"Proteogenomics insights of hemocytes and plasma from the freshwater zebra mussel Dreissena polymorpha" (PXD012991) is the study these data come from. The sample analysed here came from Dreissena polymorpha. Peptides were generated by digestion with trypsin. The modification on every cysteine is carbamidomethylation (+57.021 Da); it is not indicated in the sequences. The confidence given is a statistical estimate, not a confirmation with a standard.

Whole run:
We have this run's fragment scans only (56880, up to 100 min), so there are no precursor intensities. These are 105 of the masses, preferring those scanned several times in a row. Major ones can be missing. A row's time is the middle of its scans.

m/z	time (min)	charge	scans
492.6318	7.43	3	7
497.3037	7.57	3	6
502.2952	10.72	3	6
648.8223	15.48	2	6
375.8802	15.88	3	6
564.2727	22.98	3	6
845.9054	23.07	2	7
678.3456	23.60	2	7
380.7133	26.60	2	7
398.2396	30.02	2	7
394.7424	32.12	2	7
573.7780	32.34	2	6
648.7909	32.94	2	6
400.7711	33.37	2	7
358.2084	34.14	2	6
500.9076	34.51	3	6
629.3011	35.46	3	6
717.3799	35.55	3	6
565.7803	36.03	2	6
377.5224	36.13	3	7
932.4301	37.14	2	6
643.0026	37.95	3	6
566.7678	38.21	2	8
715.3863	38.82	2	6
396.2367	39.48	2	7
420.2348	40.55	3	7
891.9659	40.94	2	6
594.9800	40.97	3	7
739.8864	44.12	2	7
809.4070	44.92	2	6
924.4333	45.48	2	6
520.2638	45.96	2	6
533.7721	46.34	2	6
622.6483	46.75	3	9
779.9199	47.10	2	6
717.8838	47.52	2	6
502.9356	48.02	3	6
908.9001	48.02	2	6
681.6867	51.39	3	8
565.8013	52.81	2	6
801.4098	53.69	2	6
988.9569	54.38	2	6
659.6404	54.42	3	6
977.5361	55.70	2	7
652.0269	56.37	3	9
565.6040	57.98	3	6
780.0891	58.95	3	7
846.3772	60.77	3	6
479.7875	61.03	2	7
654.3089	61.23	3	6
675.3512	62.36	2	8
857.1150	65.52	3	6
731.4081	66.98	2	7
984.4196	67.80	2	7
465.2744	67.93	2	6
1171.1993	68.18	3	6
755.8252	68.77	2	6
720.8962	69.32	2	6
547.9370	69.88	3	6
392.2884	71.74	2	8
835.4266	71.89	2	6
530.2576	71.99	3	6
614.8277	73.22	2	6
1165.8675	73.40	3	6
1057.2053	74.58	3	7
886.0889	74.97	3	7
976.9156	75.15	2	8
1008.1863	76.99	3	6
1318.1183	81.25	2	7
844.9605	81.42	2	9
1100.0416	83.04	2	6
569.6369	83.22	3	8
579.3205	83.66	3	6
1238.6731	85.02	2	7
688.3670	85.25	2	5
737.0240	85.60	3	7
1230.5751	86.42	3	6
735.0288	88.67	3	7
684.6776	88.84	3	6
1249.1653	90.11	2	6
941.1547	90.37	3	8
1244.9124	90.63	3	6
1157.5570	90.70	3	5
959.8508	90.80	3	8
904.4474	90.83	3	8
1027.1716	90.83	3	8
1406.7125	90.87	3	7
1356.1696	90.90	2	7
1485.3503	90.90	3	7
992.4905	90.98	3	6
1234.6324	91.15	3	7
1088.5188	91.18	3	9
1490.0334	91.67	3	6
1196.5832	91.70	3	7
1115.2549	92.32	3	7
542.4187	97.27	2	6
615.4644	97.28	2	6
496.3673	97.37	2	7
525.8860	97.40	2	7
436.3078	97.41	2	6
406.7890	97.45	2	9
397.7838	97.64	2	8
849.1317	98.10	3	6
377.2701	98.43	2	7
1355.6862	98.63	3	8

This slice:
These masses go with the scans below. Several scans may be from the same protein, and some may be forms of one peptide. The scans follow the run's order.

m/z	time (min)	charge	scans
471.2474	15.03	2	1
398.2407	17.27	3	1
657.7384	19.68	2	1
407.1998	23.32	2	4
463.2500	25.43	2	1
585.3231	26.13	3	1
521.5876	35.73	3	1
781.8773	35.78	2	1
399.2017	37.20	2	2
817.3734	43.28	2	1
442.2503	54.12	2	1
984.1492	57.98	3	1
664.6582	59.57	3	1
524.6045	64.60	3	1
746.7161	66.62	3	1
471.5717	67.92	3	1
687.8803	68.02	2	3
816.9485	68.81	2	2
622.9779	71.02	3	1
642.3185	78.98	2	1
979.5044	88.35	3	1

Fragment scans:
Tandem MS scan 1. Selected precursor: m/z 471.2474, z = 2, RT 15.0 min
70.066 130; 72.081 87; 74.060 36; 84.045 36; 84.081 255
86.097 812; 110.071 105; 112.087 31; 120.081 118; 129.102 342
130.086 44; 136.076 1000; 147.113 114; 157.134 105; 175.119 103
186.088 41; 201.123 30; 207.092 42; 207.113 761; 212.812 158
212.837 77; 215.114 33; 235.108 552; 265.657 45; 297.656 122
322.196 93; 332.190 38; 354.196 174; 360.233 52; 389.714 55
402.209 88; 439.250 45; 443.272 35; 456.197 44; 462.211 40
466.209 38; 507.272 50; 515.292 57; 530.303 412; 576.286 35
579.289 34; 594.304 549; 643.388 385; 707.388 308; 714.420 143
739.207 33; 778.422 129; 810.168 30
Peak identities: 136.076 [Imm-Y], 86.097 [Imm-L/I], 207.113 [a2], 235.108 [b2], 594.304 [y5], 530.303 [y5-64], 643.388 [y6-64], 129.102 [y1-18], 707.388 [y6], 84.081 [Imm-K-17], 354.196 [y6^2], 778.422 [y7], 297.656 [y5^2], 147.113 [y1], 322.196 [y6-64^2], 389.714 [y7^2], 360.233 [y3], 507.272 [y4], 265.657 [y5-64^2], 439.250 [parent-64^2], 130.086 [y1-17], 576.286 [y5-18], 443.272 [y4-64], 112.087 [Imm-R-17], 201.123 [internal-IS]
Interpretation: YAISM[+15.9949]GRK
Confidence: 99%
Other possibilities: -

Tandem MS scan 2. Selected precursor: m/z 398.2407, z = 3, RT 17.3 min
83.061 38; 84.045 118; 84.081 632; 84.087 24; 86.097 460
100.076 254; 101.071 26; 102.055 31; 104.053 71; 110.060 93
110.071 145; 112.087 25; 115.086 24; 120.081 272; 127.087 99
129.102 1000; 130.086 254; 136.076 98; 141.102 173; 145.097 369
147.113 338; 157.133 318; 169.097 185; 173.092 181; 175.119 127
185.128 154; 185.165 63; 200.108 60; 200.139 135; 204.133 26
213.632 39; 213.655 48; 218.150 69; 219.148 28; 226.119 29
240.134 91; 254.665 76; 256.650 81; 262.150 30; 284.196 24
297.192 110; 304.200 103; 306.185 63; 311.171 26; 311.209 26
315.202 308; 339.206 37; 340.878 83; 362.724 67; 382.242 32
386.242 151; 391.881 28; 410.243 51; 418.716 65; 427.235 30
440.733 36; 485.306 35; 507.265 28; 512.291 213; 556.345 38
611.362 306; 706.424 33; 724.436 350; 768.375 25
Peak identities: 129.102 [y1-18], 84.081 [Imm-K-17], 145.097 [a2], 724.436 [y8], 147.113 [y1], 315.202 [y3], 130.086 [y1-17], 173.092 [b2], 386.242 [y4], 200.139 [y2-18], 297.192 [y3-18], 240.134 [internal-PAA], 340.878 [y11^3], 218.150 [y2], 362.724 [y8^2], 410.243 [internal-PAAVA], 556.345 [y6], 339.206 [internal-PAAV], 485.306 [y5]
Interpretation: ATPAKPAAVAPAK
Confidence: 99%
Other possibilities: -

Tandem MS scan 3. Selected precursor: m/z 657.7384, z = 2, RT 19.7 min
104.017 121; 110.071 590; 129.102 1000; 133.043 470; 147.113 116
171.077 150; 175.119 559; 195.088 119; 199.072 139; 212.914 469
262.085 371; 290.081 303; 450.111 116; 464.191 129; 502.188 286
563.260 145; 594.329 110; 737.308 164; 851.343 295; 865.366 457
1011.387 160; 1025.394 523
Peak identities: no assignments
Interpretation: no confident match

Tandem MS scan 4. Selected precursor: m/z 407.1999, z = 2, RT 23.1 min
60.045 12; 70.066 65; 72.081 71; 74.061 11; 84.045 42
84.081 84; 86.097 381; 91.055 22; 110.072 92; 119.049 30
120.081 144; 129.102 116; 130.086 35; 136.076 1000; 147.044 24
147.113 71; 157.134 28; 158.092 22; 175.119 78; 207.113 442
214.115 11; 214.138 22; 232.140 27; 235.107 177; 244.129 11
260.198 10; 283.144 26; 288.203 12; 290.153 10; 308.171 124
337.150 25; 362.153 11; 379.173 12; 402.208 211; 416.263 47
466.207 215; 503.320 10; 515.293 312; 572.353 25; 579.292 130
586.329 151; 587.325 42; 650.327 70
Relative to scan 1, the neutral mass is about 128.10 Da lighter. The peaks in common include scan 1's b2. Shifted by that mass, divided by the ion's charge: that scan's y3 to 232.140 (y2 here), y4 to 379.173 (y3 here), y5 to 466.207 (y4 here), y6 to 579.292 (y5 here), y6^2 to 290.153 (y5^2 here).
Peak identities: 136.076 [Imm-Y], 207.113 [a2], 86.097 [Imm-L/I], 515.293 [y5-64], 466.207 [y4], 402.208 [y4-64], 235.107 [b2], 586.329 [y6-64], 579.292 [y5], 175.119 [y1], 650.327 [y6], 232.140 [y2], 158.092 [y1-17], 379.173 [y3], 60.045 [Imm-S], 362.153 [y3-17], 290.153 [y5^2]
Interpretation: YAISM[+15.9949]GR
Confidence: 99%
Other possibilities: -

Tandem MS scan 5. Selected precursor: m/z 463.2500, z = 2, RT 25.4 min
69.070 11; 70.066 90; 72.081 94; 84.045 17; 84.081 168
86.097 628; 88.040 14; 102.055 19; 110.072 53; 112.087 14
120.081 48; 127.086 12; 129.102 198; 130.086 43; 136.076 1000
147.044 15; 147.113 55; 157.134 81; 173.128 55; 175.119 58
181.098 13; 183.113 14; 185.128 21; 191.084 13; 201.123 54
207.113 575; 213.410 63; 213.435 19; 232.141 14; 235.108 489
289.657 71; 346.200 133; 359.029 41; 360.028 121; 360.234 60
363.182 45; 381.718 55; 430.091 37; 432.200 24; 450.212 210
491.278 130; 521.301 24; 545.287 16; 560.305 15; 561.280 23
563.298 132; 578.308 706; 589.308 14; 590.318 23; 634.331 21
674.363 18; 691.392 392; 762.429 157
Against scan 1, this peptide measures about 15.99 Da lighter. Recurring here: that scan's b2, y1 and y3. Shifted by that mass, divided by the ion's charge: scan 1's y4 to 491.278, y5 to 578.308, y5^2 to 289.657, y6 to 691.392, y6^2 to 346.200.
Peak identities: 136.076 [Imm-Y], 578.308 [y5], 86.097 [Imm-L/I], 207.113 [a2], 235.108 [b2], 691.392 [y6], 129.102 [y1-18], 84.081 [Imm-K-17], 762.429 [y7], 346.200 [y6^2], 491.278 [y4], 157.134 [internal-AI-28], 289.657 [y5^2], 360.234 [y3], 173.128 [internal-IS-28], 381.718 [y7^2], 147.113 [y1], 201.123 [internal-IS], 130.086 [y1-17], 432.200 [internal-SMGR], 561.280 [y5-17], 185.128 [internal-AI], 674.363 [y6-17], 183.113 [internal-IS-18], 112.087 [Imm-R-17]
Interpretation: YAISMGRK
Confidence: 99%
Other possibilities: -

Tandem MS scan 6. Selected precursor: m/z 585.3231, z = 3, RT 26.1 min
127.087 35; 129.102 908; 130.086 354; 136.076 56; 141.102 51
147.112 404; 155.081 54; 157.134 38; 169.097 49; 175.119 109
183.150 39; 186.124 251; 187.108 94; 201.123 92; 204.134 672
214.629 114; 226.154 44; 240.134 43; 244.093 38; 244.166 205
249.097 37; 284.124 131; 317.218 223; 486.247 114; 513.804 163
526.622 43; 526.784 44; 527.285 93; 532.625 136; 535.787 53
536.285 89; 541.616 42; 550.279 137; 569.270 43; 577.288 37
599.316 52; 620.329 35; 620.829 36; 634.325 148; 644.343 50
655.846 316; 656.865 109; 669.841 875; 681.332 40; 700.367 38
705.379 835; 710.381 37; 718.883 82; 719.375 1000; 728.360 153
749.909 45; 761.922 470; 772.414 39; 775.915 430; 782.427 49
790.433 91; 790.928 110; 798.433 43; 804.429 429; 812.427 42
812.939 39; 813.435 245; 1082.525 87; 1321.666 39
Peak identities: 719.375 [b13^2], 129.102 [y1-18], 669.841 [b12^2], 204.134 [y2], 775.915 [b14^2], 804.429 [b15^2], 147.112 [y1], 130.086 [y1-17], 186.124 [y2-18], 317.218 [y3], 244.166 [y5^2], 513.804 [y10^2], 728.360 [b6], 634.325 [b11^2], 550.279 [b9^2], 486.247 [b8^2], 187.108 [y2-17], 1082.525 [b9-17], 599.316 [b5], 141.102 [internal-PA-28], 169.097 [internal-PA], 240.134 [internal-PAA], 812.427 [y15-17^2], 1321.666 [b12-17], 157.134 [a2], 710.381 [b13-18^2]
Interpretation: LAEREESRQPAAVLGK
Confidence: 99%
Other possibilities: -

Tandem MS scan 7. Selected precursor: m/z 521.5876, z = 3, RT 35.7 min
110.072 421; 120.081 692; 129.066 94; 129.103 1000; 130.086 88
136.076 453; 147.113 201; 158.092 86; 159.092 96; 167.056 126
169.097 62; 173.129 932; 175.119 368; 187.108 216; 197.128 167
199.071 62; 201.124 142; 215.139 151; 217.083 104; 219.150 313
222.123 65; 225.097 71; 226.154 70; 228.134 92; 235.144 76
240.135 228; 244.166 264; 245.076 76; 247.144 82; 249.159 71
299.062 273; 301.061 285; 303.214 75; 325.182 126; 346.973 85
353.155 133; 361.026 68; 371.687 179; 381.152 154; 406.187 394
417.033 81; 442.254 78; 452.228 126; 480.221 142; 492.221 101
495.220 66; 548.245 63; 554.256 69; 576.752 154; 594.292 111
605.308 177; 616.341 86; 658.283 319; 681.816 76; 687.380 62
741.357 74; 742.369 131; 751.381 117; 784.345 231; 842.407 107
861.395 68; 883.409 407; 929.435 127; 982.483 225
Peak identities: 173.129 [a2], 136.076 [Imm-Y], 110.072 [Imm-H], 883.409 [y7], 175.119 [y1], 784.345 [y6], 240.135 [b3-18], 982.483 [y8], 381.152 [internal-GADH], 201.124 [b2], 158.092 [y1-17], 681.816 [y12^2], 554.256 [y4]
Interpretation: SLGADHVVTEEYSR
Confidence: 90%
Other possibilities: -

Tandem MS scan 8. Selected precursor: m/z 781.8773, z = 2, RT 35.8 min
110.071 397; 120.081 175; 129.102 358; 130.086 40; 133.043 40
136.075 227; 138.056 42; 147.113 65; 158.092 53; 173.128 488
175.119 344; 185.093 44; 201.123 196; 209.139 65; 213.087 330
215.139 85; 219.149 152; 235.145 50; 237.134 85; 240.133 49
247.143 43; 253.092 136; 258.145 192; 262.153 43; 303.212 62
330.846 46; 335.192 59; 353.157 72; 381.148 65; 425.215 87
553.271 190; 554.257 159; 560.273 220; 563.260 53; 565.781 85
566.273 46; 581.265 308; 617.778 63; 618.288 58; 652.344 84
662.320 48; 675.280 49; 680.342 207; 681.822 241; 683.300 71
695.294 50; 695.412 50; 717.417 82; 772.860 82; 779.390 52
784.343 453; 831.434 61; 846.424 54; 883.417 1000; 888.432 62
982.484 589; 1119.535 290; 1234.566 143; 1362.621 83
Same neutral mass as scan 7, in a different charge state and at about the same time. The peaks in common include that scan's b2, y1, y4, y6, y7, y8 and y12^2.
Peak identities: 883.417 [y7], 982.484 [y8], 173.128 [a2], 784.343 [y6], 110.071 [Imm-H], 175.119 [y1], 581.265 [b6], 1119.535 [y9], 681.822 [y12^2], 136.075 [Imm-Y], 560.273 [y9^2], 680.342 [b7], 201.123 [b2], 258.145 [b3], 553.271 [a6], 554.257 [y4], 1234.566 [y10], 253.092 [internal-DH], 425.215 [y3], 237.134 [internal-HV], 652.344 [a7], 1362.621 [y12], 772.860 [parent-18^2], 683.300 [y5], 209.139 [internal-HV-28], 617.778 [y10^2], 563.260 [b6-18], 158.092 [y1-17], 779.390 [b8], 240.133 [b3-18], 662.320 [b7-18], 262.153 [y2]
Interpretation: SLGADHVVTEEYSR
Confidence: 99%
Other possibilities: -

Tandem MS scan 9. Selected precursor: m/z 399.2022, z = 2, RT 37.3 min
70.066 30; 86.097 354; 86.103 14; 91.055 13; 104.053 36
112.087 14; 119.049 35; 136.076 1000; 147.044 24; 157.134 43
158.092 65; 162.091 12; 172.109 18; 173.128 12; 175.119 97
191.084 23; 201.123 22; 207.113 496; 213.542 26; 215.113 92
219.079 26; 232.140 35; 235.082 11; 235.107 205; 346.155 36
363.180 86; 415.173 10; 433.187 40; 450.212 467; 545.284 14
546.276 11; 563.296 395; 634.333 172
Relative to scan 4, the neutral mass is about 16.00 Da lighter. The peaks in common include that scan's b2, y1 and y2. Shifted by that mass: scan 4's y3 to 363.180, y4 to 450.212, y5 to 563.296, y6 to 634.333.
Peak identities: 136.076 [Imm-Y], 207.113 [a2], 450.212 [y4], 563.296 [y5], 86.097 [Imm-L/I], 235.107 [b2], 634.333 [y6], 175.119 [y1], 215.113 [y2-17], 363.180 [y3], 158.092 [y1-17], 433.187 [y4-17], 346.155 [y3-17], 104.053 [Imm-M], 232.140 [y2], 219.079 [internal-SM], 191.084 [internal-SM-28], 201.123 [internal-IS], 112.087 [Imm-R-17], 545.284 [y5-18], 173.128 [internal-IS-28]
Interpretation: YAISMGR
Confidence: 99%
Other possibilities: -

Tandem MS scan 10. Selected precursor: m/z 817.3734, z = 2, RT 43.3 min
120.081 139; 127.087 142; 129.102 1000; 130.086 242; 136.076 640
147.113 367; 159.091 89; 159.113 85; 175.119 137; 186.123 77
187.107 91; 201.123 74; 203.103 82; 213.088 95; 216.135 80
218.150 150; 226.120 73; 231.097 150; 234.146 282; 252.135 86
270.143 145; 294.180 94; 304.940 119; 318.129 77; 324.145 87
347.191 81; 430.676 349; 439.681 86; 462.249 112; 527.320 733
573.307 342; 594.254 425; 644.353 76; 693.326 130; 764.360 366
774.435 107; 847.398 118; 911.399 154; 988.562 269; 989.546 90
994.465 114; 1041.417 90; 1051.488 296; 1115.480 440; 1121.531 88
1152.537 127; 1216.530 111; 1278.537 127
Peak identities: 129.102 [y1-18], 1115.480 [y10], 594.254 [y5], 147.113 [y1], 764.360 [y7], 1051.488 [y10-64], 130.086 [y1-17], 911.399 [y8], 218.150 [y2], 270.143 [b3-18], 120.081 [Imm-F], 693.326 [y6], 1152.537 [y11-64], 847.398 [y8-64], 994.465 [y9-64], 1216.530 [y11], 187.107 [b2], 159.113 [a2], 347.191 [y3], 318.129 [internal-STE], 201.123 [y2-17]
Interpretation: VSTETGFM[+15.9949]AVCSEAK as its M+1 isotope
Confidence: 99%
Other possibilities: -

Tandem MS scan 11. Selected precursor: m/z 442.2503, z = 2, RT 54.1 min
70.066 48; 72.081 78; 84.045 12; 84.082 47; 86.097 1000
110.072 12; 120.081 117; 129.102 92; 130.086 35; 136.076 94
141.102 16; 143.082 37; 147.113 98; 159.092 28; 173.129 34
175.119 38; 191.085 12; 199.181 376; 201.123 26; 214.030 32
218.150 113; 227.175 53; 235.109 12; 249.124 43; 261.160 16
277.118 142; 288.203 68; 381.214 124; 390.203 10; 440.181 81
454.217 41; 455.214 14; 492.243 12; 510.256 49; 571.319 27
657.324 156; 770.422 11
Peak identities: 86.097 [Imm-L/I], 199.181 [a2], 657.324 [y5], 277.118 [internal-FE], 381.214 [y3], 120.081 [Imm-F], 218.150 [y2], 147.113 [y1], 136.076 [Imm-Y], 129.102 [y1-18], 440.181 [internal-FEY], 227.175 [b2], 510.256 [y4], 84.082 [Imm-K-17], 249.124 [internal-FE-28], 130.086 [y1-17], 201.123 [y2-17], 261.160 [internal-IF], 492.243 [y4-18], 84.045 [Imm-E-18], 235.109 [internal-YA], 390.203 [internal-IFE]
Interpretation: LIFEYAK
Confidence: 99%
Other possibilities: -

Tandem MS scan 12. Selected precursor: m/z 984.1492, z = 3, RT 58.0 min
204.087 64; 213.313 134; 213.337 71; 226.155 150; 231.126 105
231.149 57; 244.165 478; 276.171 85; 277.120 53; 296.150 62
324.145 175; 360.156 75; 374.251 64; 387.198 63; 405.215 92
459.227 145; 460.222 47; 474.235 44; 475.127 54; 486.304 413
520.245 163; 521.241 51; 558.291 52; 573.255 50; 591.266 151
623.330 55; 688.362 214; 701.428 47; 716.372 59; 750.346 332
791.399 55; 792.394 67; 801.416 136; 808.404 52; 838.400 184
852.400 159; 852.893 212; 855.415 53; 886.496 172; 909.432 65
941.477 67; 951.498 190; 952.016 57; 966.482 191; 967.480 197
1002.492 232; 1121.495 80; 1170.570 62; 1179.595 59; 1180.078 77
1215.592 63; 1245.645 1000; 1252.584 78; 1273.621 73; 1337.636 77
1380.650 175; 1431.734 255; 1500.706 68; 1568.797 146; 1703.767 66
Peak identities: no assignments
Interpretation: no peptide assigned

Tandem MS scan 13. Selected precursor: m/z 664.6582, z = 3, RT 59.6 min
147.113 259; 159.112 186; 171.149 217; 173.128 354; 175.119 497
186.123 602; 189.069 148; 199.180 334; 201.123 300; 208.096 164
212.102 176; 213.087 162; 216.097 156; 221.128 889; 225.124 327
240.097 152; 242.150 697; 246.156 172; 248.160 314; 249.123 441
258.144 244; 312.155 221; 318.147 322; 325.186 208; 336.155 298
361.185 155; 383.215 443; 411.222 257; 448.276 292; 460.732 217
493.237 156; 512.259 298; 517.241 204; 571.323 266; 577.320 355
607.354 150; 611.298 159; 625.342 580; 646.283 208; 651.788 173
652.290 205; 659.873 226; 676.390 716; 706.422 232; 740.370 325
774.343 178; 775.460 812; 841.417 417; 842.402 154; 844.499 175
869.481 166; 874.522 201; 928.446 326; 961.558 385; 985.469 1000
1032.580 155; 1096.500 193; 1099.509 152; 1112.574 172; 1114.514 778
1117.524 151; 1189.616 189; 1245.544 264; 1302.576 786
Peak identities: 985.469 [y9], 1302.576 [y12], 1114.514 [y10], 242.150 [b2], 625.342 [y5], 175.119 [y1], 383.215 [y3], 841.417 [y7], 225.124 [b2-17], 928.446 [y8], 740.370 [y6], 318.147 [internal-TFS-18], 512.259 [y4], 336.155 [internal-TFS], 1245.544 [y11], 258.144 [internal-SIG], 325.186 [b3-18], 652.290 [y12^2 isotope], 1096.500 [y10-18], 651.788 [y12^2], 246.156 [y2], 493.237 [y9^2]
Interpretation: IQTFSIGMEGSTDLEHAR
Confidence: 90%
Other possibilities: -
Probably mixed in: GKPSGFQEQASVVVETVTK, 3+, precursor 664.35. Ions: 147.113 [y1], 186.123 [b2], 248.160 [y2], 448.276 [y4], 577.320 [y5], 676.390 [y6], 775.460 [y7], 874.522 [y8], 961.558 [y9], 1117.524 [b11]

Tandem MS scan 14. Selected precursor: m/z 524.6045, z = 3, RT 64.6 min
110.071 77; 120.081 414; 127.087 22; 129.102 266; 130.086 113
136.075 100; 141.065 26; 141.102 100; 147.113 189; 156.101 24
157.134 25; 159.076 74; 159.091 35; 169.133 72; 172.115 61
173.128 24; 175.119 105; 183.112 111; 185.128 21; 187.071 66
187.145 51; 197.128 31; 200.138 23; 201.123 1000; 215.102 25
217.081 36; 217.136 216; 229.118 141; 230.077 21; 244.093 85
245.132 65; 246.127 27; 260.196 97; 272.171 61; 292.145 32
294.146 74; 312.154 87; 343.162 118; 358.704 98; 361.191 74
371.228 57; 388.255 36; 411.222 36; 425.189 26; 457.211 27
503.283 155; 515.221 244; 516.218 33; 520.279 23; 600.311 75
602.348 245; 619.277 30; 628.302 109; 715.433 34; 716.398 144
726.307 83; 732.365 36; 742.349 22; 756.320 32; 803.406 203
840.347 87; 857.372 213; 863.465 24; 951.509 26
Peak identities: 129.102 [y1-18], 602.348 [y5], 515.221 [b4], 857.372 [b7], 147.113 [y1], 503.283 [y4], 343.162 [internal-LND], 130.086 [y1-17], 628.302 [b5], 260.196 [y2], 840.347 [b7-17], 600.311 [a5], 371.228 [y3-17], 388.255 [y3], 715.433 [y6], 742.349 [b6]
Interpretation: DRENLNDLVDQLK
Confidence: 99%
Other possibilities: -

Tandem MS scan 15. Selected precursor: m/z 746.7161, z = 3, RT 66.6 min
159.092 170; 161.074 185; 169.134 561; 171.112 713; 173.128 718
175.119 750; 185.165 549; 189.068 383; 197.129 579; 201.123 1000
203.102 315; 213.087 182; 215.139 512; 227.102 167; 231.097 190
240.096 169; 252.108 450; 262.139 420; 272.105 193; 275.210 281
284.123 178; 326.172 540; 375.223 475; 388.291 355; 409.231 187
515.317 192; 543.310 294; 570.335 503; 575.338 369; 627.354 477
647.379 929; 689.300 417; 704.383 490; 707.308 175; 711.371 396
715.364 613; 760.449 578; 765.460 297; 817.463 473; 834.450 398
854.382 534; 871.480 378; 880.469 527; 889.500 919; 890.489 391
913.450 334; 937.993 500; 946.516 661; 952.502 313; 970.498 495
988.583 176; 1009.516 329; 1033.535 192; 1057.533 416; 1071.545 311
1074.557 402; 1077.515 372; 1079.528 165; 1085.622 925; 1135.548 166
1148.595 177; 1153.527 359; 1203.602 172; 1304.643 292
Peak identities: 647.379 [y6], 1085.622 [y10], 889.500 [y8], 171.112 [b2], 760.449 [y7], 326.172 [internal-PVE], 871.480 [y8-18], 1153.527 [b10], 388.291 [y3], 543.310 [y10^2], 275.210 [y2], 284.123 [internal-GEP], 988.583 [y9], 707.308 [internal-PPM[+15.9949]YTT]
Interpretation: IGEPPM[+15.9949]YTTFPVEIGSDIKK
Confidence: 90%
Other possibilities: -

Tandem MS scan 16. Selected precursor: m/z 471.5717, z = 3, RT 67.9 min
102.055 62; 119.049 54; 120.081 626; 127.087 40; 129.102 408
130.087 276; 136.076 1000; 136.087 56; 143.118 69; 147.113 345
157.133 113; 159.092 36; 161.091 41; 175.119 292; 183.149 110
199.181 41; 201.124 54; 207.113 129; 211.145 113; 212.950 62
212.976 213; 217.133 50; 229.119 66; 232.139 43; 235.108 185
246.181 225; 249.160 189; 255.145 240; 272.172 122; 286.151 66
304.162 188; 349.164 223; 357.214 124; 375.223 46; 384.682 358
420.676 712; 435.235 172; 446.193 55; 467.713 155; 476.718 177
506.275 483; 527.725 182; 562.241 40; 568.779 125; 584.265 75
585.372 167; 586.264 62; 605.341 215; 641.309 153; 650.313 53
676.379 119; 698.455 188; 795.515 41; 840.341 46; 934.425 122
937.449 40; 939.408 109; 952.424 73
Peak identities: 136.076 [Imm-Y], 129.102 [y1-18], 147.113 [y1], 130.087 [y1-17], 246.181 [y2], 249.160 [a2], 476.718 [y8^2], 467.713 [y8-18^2], 641.309 [y11-18^2], 568.779 [y10^2], 357.214 [y3-18], 934.425 [y8-18], 939.408 [b8], 952.424 [y8], 102.055 [Imm-E], 650.313 [y11^2], 840.341 [b7], 375.223 [y3]
Interpretation: IYALPEDVVEVK, carrying a calcium ion in place of two protons (+37.947 Da) at an undetermined site
Confidence: 90%
Other possibilities: -
Probably mixed in: TSACGLFAVAYPR, 3+, precursor 471.57. Ions: 175.119 [y1], 272.172 [y2], 435.235 [y3], 506.275 [y4], 605.341 [y5], 676.379 [y6]

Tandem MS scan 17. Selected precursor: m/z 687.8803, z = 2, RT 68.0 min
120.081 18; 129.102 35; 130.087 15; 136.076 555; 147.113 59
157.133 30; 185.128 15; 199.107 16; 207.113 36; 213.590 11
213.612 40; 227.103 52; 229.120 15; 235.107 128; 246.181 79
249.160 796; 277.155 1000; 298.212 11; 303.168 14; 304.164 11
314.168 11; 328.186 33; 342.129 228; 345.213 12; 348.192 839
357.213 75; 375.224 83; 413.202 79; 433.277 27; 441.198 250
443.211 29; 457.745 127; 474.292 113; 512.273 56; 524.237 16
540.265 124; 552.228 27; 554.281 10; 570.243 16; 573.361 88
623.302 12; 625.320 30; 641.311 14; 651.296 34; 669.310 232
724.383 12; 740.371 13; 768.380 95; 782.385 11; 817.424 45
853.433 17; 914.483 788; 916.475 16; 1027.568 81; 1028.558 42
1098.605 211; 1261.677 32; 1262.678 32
Relative to scan 16, the neutral mass is about 37.95 Da lighter. Shared peaks include scan 16's y1, y2 and y3. Moved by the same mass, divided by the ion's charge: that scan's y8 to 914.483, y8^2 to 457.745.
Peak identities: 277.155 [b2], 348.192 [b3], 249.160 [a2], 914.483 [y8], 136.076 [Imm-Y], 441.198 [internal-PEDV], 669.310 [internal-PEDVVE], 342.129 [internal-PED], 1098.605 [y10], 235.107 [internal-YA], 457.745 [y8^2], 540.265 [internal-PEDVV], 474.292 [y4], 573.361 [y5], 375.224 [y3], 1027.568 [y9], 246.181 [y2], 357.213 [y3-18], 147.113 [y1], 227.103 [internal-PE], 817.424 [y7], 207.113 [internal-YA-28], 129.102 [y1-18], 328.186 [internal-VVE], 1262.678 [y11 isotope], 1261.677 [y11], 157.133 [internal-AL-28], 443.211 [internal-EDVV], 199.107 [internal-PE-28], 185.128 [internal-AL], 229.120 [internal-VE], 130.087 [y1-17], 314.168 [internal-DVV]
Interpretation: IYALPEDVVEVK
Confidence: 99%
Other possibilities: -

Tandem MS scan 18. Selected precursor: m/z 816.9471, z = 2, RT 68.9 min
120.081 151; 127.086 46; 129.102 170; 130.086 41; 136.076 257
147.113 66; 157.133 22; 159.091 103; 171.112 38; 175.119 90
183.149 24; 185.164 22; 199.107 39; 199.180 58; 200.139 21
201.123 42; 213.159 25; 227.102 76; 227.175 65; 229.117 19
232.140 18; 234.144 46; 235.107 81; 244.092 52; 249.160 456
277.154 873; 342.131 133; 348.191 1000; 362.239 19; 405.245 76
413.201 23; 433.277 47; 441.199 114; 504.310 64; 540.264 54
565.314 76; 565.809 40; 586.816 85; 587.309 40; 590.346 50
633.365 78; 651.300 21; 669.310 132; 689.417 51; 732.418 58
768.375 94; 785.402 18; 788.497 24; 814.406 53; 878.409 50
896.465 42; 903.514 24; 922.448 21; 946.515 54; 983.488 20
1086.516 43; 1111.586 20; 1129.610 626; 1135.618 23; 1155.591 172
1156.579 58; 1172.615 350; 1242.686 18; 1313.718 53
Compared with scan 17, this peptide measures about 258.13 Da heavier. Shared peaks include that scan's b2, b3 and y1. Shifted by that mass, divided by the ion's charge: scan 17's y2 to 504.310 (y4 here), y4 to 732.418 (y6 here), y8 to 1172.615 (y10 here), y8^2 to 586.816 (y10^2 here).
Peak identities: 348.191 [b3], 277.154 [b2], 249.160 [a2], 1172.615 [y10], 136.076 [Imm-Y], 1155.591 [y10-17], 129.102 [y1-18], 342.131 [internal-PED], 669.310 [internal-PEDVVE], 441.199 [internal-PEDV], 586.816 [y10^2], 235.107 [internal-YA], 227.102 [internal-PE], 405.245 [y3], 147.113 [y1], 504.310 [y4], 732.418 [y6], 540.264 [internal-PEDVV], 946.515 [y8], 234.144 [y2], 201.123 [internal-VE-28], 130.086 [y1-17], 199.107 [internal-PE-28], 229.117 [internal-VE]
Interpretation: IYALPEDVVEVK[+43.0058]SK
Confidence: 90%
Other possibilities: -

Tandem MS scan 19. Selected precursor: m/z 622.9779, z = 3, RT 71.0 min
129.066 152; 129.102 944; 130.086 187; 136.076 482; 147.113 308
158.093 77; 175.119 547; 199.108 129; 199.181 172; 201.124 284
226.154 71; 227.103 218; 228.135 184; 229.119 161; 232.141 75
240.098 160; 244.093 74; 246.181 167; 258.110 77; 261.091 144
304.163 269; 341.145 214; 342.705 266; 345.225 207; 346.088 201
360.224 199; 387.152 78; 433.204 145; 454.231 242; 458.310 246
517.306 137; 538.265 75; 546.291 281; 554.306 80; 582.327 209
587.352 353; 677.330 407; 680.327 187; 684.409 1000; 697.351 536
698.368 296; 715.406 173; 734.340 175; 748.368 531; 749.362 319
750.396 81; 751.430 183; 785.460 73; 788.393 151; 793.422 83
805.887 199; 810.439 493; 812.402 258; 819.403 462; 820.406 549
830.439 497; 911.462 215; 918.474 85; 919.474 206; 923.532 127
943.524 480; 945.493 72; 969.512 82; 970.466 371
Peak identities: 684.409 [y6], 175.119 [y1], 587.352 [y5], 342.705 [y6^2], 458.310 [y4], 345.225 [y3], 734.340 [b6], 969.512 [y9-17], 158.093 [y1-17], 232.141 [y2], 785.460 [y7]
Interpretation: FKDDDLFSNTPEILGR
Confidence: 99%
Other possibilities: -

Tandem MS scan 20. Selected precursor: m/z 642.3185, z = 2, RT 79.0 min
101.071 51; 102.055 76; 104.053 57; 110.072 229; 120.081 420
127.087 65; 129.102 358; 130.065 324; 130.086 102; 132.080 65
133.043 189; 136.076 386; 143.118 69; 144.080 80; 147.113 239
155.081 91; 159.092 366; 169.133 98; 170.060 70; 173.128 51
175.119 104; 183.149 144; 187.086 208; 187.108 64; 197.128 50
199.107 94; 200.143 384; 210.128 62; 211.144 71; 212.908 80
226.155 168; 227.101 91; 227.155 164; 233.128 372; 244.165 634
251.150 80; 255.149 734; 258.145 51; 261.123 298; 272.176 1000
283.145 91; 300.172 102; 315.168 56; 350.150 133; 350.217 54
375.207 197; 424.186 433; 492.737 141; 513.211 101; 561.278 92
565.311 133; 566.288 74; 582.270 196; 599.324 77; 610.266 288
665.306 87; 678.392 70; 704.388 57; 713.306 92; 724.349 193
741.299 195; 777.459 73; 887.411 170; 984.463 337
Peak identities: 272.176 [a2], 244.165 [y2], 424.186 [internal-PYY], 136.076 [Imm-Y], 159.092 [Imm-W], 129.102 [y1-18], 984.463 [y7], 610.266 [internal-PYYW], 147.113 [y1], 375.207 [y3], 724.349 [y5], 887.411 [y6], 226.155 [y2-18], 492.737 [y7^2], 300.172 [b2], 130.086 [y1-17], 513.211 [internal-YYW], 104.053 [Imm-M]
Interpretation: WLPYYWMPK
Confidence: 99%
Other possibilities: -

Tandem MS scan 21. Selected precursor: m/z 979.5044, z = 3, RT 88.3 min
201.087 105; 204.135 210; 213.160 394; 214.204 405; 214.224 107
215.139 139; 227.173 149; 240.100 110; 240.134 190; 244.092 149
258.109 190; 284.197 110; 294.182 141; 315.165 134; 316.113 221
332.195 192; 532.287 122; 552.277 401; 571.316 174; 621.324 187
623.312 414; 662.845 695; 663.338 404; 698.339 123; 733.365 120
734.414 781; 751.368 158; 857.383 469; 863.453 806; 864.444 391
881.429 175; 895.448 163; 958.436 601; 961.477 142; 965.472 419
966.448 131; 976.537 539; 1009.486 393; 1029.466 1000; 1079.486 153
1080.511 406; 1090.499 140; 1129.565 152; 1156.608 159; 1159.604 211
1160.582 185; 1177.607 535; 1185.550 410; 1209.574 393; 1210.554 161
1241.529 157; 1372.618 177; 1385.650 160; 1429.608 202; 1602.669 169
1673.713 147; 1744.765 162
Peak identities: 1029.466 [y10], 734.414 [b7], 958.436 [y9], 857.383 [y8], 965.472 [y10-64], 623.312 [y6], 1185.550 [y12], 552.277 [y5], 1209.574 [y23^2], 204.135 [y2], 332.195 [y3], 258.109 [internal-AEG], 621.324 [internal-PPPSEL], 1385.650 [y14], 227.173 [b2], 315.165 [y3-17], 240.100 [internal-AEG-18]
Interpretation: LIPPPSELIELSNFAEGVATSM[+15.9949]AGYQGK as its M+1 isotope
Confidence: 85%
Other possibilities: -

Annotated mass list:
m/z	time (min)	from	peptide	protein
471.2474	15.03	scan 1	YAISM[+15.9949]GRK	Calponin-homology (CH) domain-containing protein (A0A9D4RV60)
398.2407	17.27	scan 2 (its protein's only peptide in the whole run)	ATPAKPAAVAPAK	Srp40 C-terminal domain-containing protein (A0A9D4D6L4) (rests on one peptide)
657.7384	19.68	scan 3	unlabelled	-
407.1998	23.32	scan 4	YAISM[+15.9949]GR	Calponin-homology (CH) domain-containing protein (A0A9D4RV60)
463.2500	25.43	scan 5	YAISMGRK	Calponin-homology (CH) domain-containing protein (A0A9D4RV60)
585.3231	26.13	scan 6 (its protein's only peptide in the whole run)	LAEREESRQPAAVLGK	Uncharacterized protein (A0A9D4S1E7) (rests on one peptide)
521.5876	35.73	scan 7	SLGADHVVTEEYSR	Enoyl-[acyl-carrier-protein] reductase, mitochondrial (A0A9D4H3S2)
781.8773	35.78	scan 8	SLGADHVVTEEYSR	Enoyl-[acyl-carrier-protein] reductase, mitochondrial (A0A9D4H3S2)
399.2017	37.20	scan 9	YAISMGR	Calponin-homology (CH) domain-containing protein (A0A9D4RV60)
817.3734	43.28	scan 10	VSTETGFM[+15.9949]AVCSEAK as its M+1 isotope	Asparagine synthetase [glutamine-hydrolyzing] (A0A9D4NBL2)
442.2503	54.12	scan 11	LIFEYAK	CNH domain-containing protein (A0A9D4LKJ9)
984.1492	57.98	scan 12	unlabelled	-
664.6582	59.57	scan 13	IQTFSIGMEGSTDLEHAR	Asparagine synthetase [glutamine-hydrolyzing] (A0A9D4NBL2)
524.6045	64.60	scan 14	DRENLNDLVDQLK	Enoyl-[acyl-carrier-protein] reductase, mitochondrial (A0A9D4H3S2)
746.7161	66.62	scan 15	IGEPPM[+15.9949]YTTFPVEIGSDIKK	Asparagine synthetase [glutamine-hydrolyzing] (A0A9D4NBL2)
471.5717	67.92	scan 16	IYALPEDVVEVK and a calcium ion in place of two protons (+37.947 Da), position not fixed by the fragments	Calponin-homology (CH) domain-containing protein (A0A9D4RV60)
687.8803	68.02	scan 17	IYALPEDVVEVK	Calponin-homology (CH) domain-containing protein (A0A9D4RV60)
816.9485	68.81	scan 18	IYALPEDVVEVK[+43.0058]SK	Calponin-homology (CH) domain-containing protein (A0A9D4RV60)
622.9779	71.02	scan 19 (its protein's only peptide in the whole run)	FKDDDLFSNTPEILGR	Peptidase C14 caspase domain-containing protein (A0A9D4EAD6) (rests on one peptide)
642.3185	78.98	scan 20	WLPYYWMPK	Asparagine synthetase [glutamine-hydrolyzing] (A0A9D4NBL2)
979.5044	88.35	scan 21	LIPPPSELIELSNFAEGVATSM[+15.9949]AGYQGK as its M+1 isotope	Enoyl-[acyl-carrier-protein] reductase, mitochondrial (A0A9D4H3S2)

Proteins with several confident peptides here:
- Scans 1, 4, 5, 9, 16, 17 and 18: 4 peptides of Calponin-homology (CH) domain-containing protein (DPMN_006173, A0A9D4RV60). These scans cover residues 6-13 and 18-31 of its 53 residues.
- Scans 7, 8, 14 and 21: 3 peptides of Enoyl-[acyl-carrier-protein] reductase, mitochondrial (DPMN_128372, A0A9D4H3S2). These scans cover residues 212-238 and 337-364 of its 374 residues.
- Scans 10, 13, 15 and 20: 4 peptides of Asparagine synthetase [glutamine-hydrolyzing] (DPMN_014774, A0A9D4NBL2). These scans cover residues 148-162, 210-229, 279-296 and 528-536 of its 553 residues.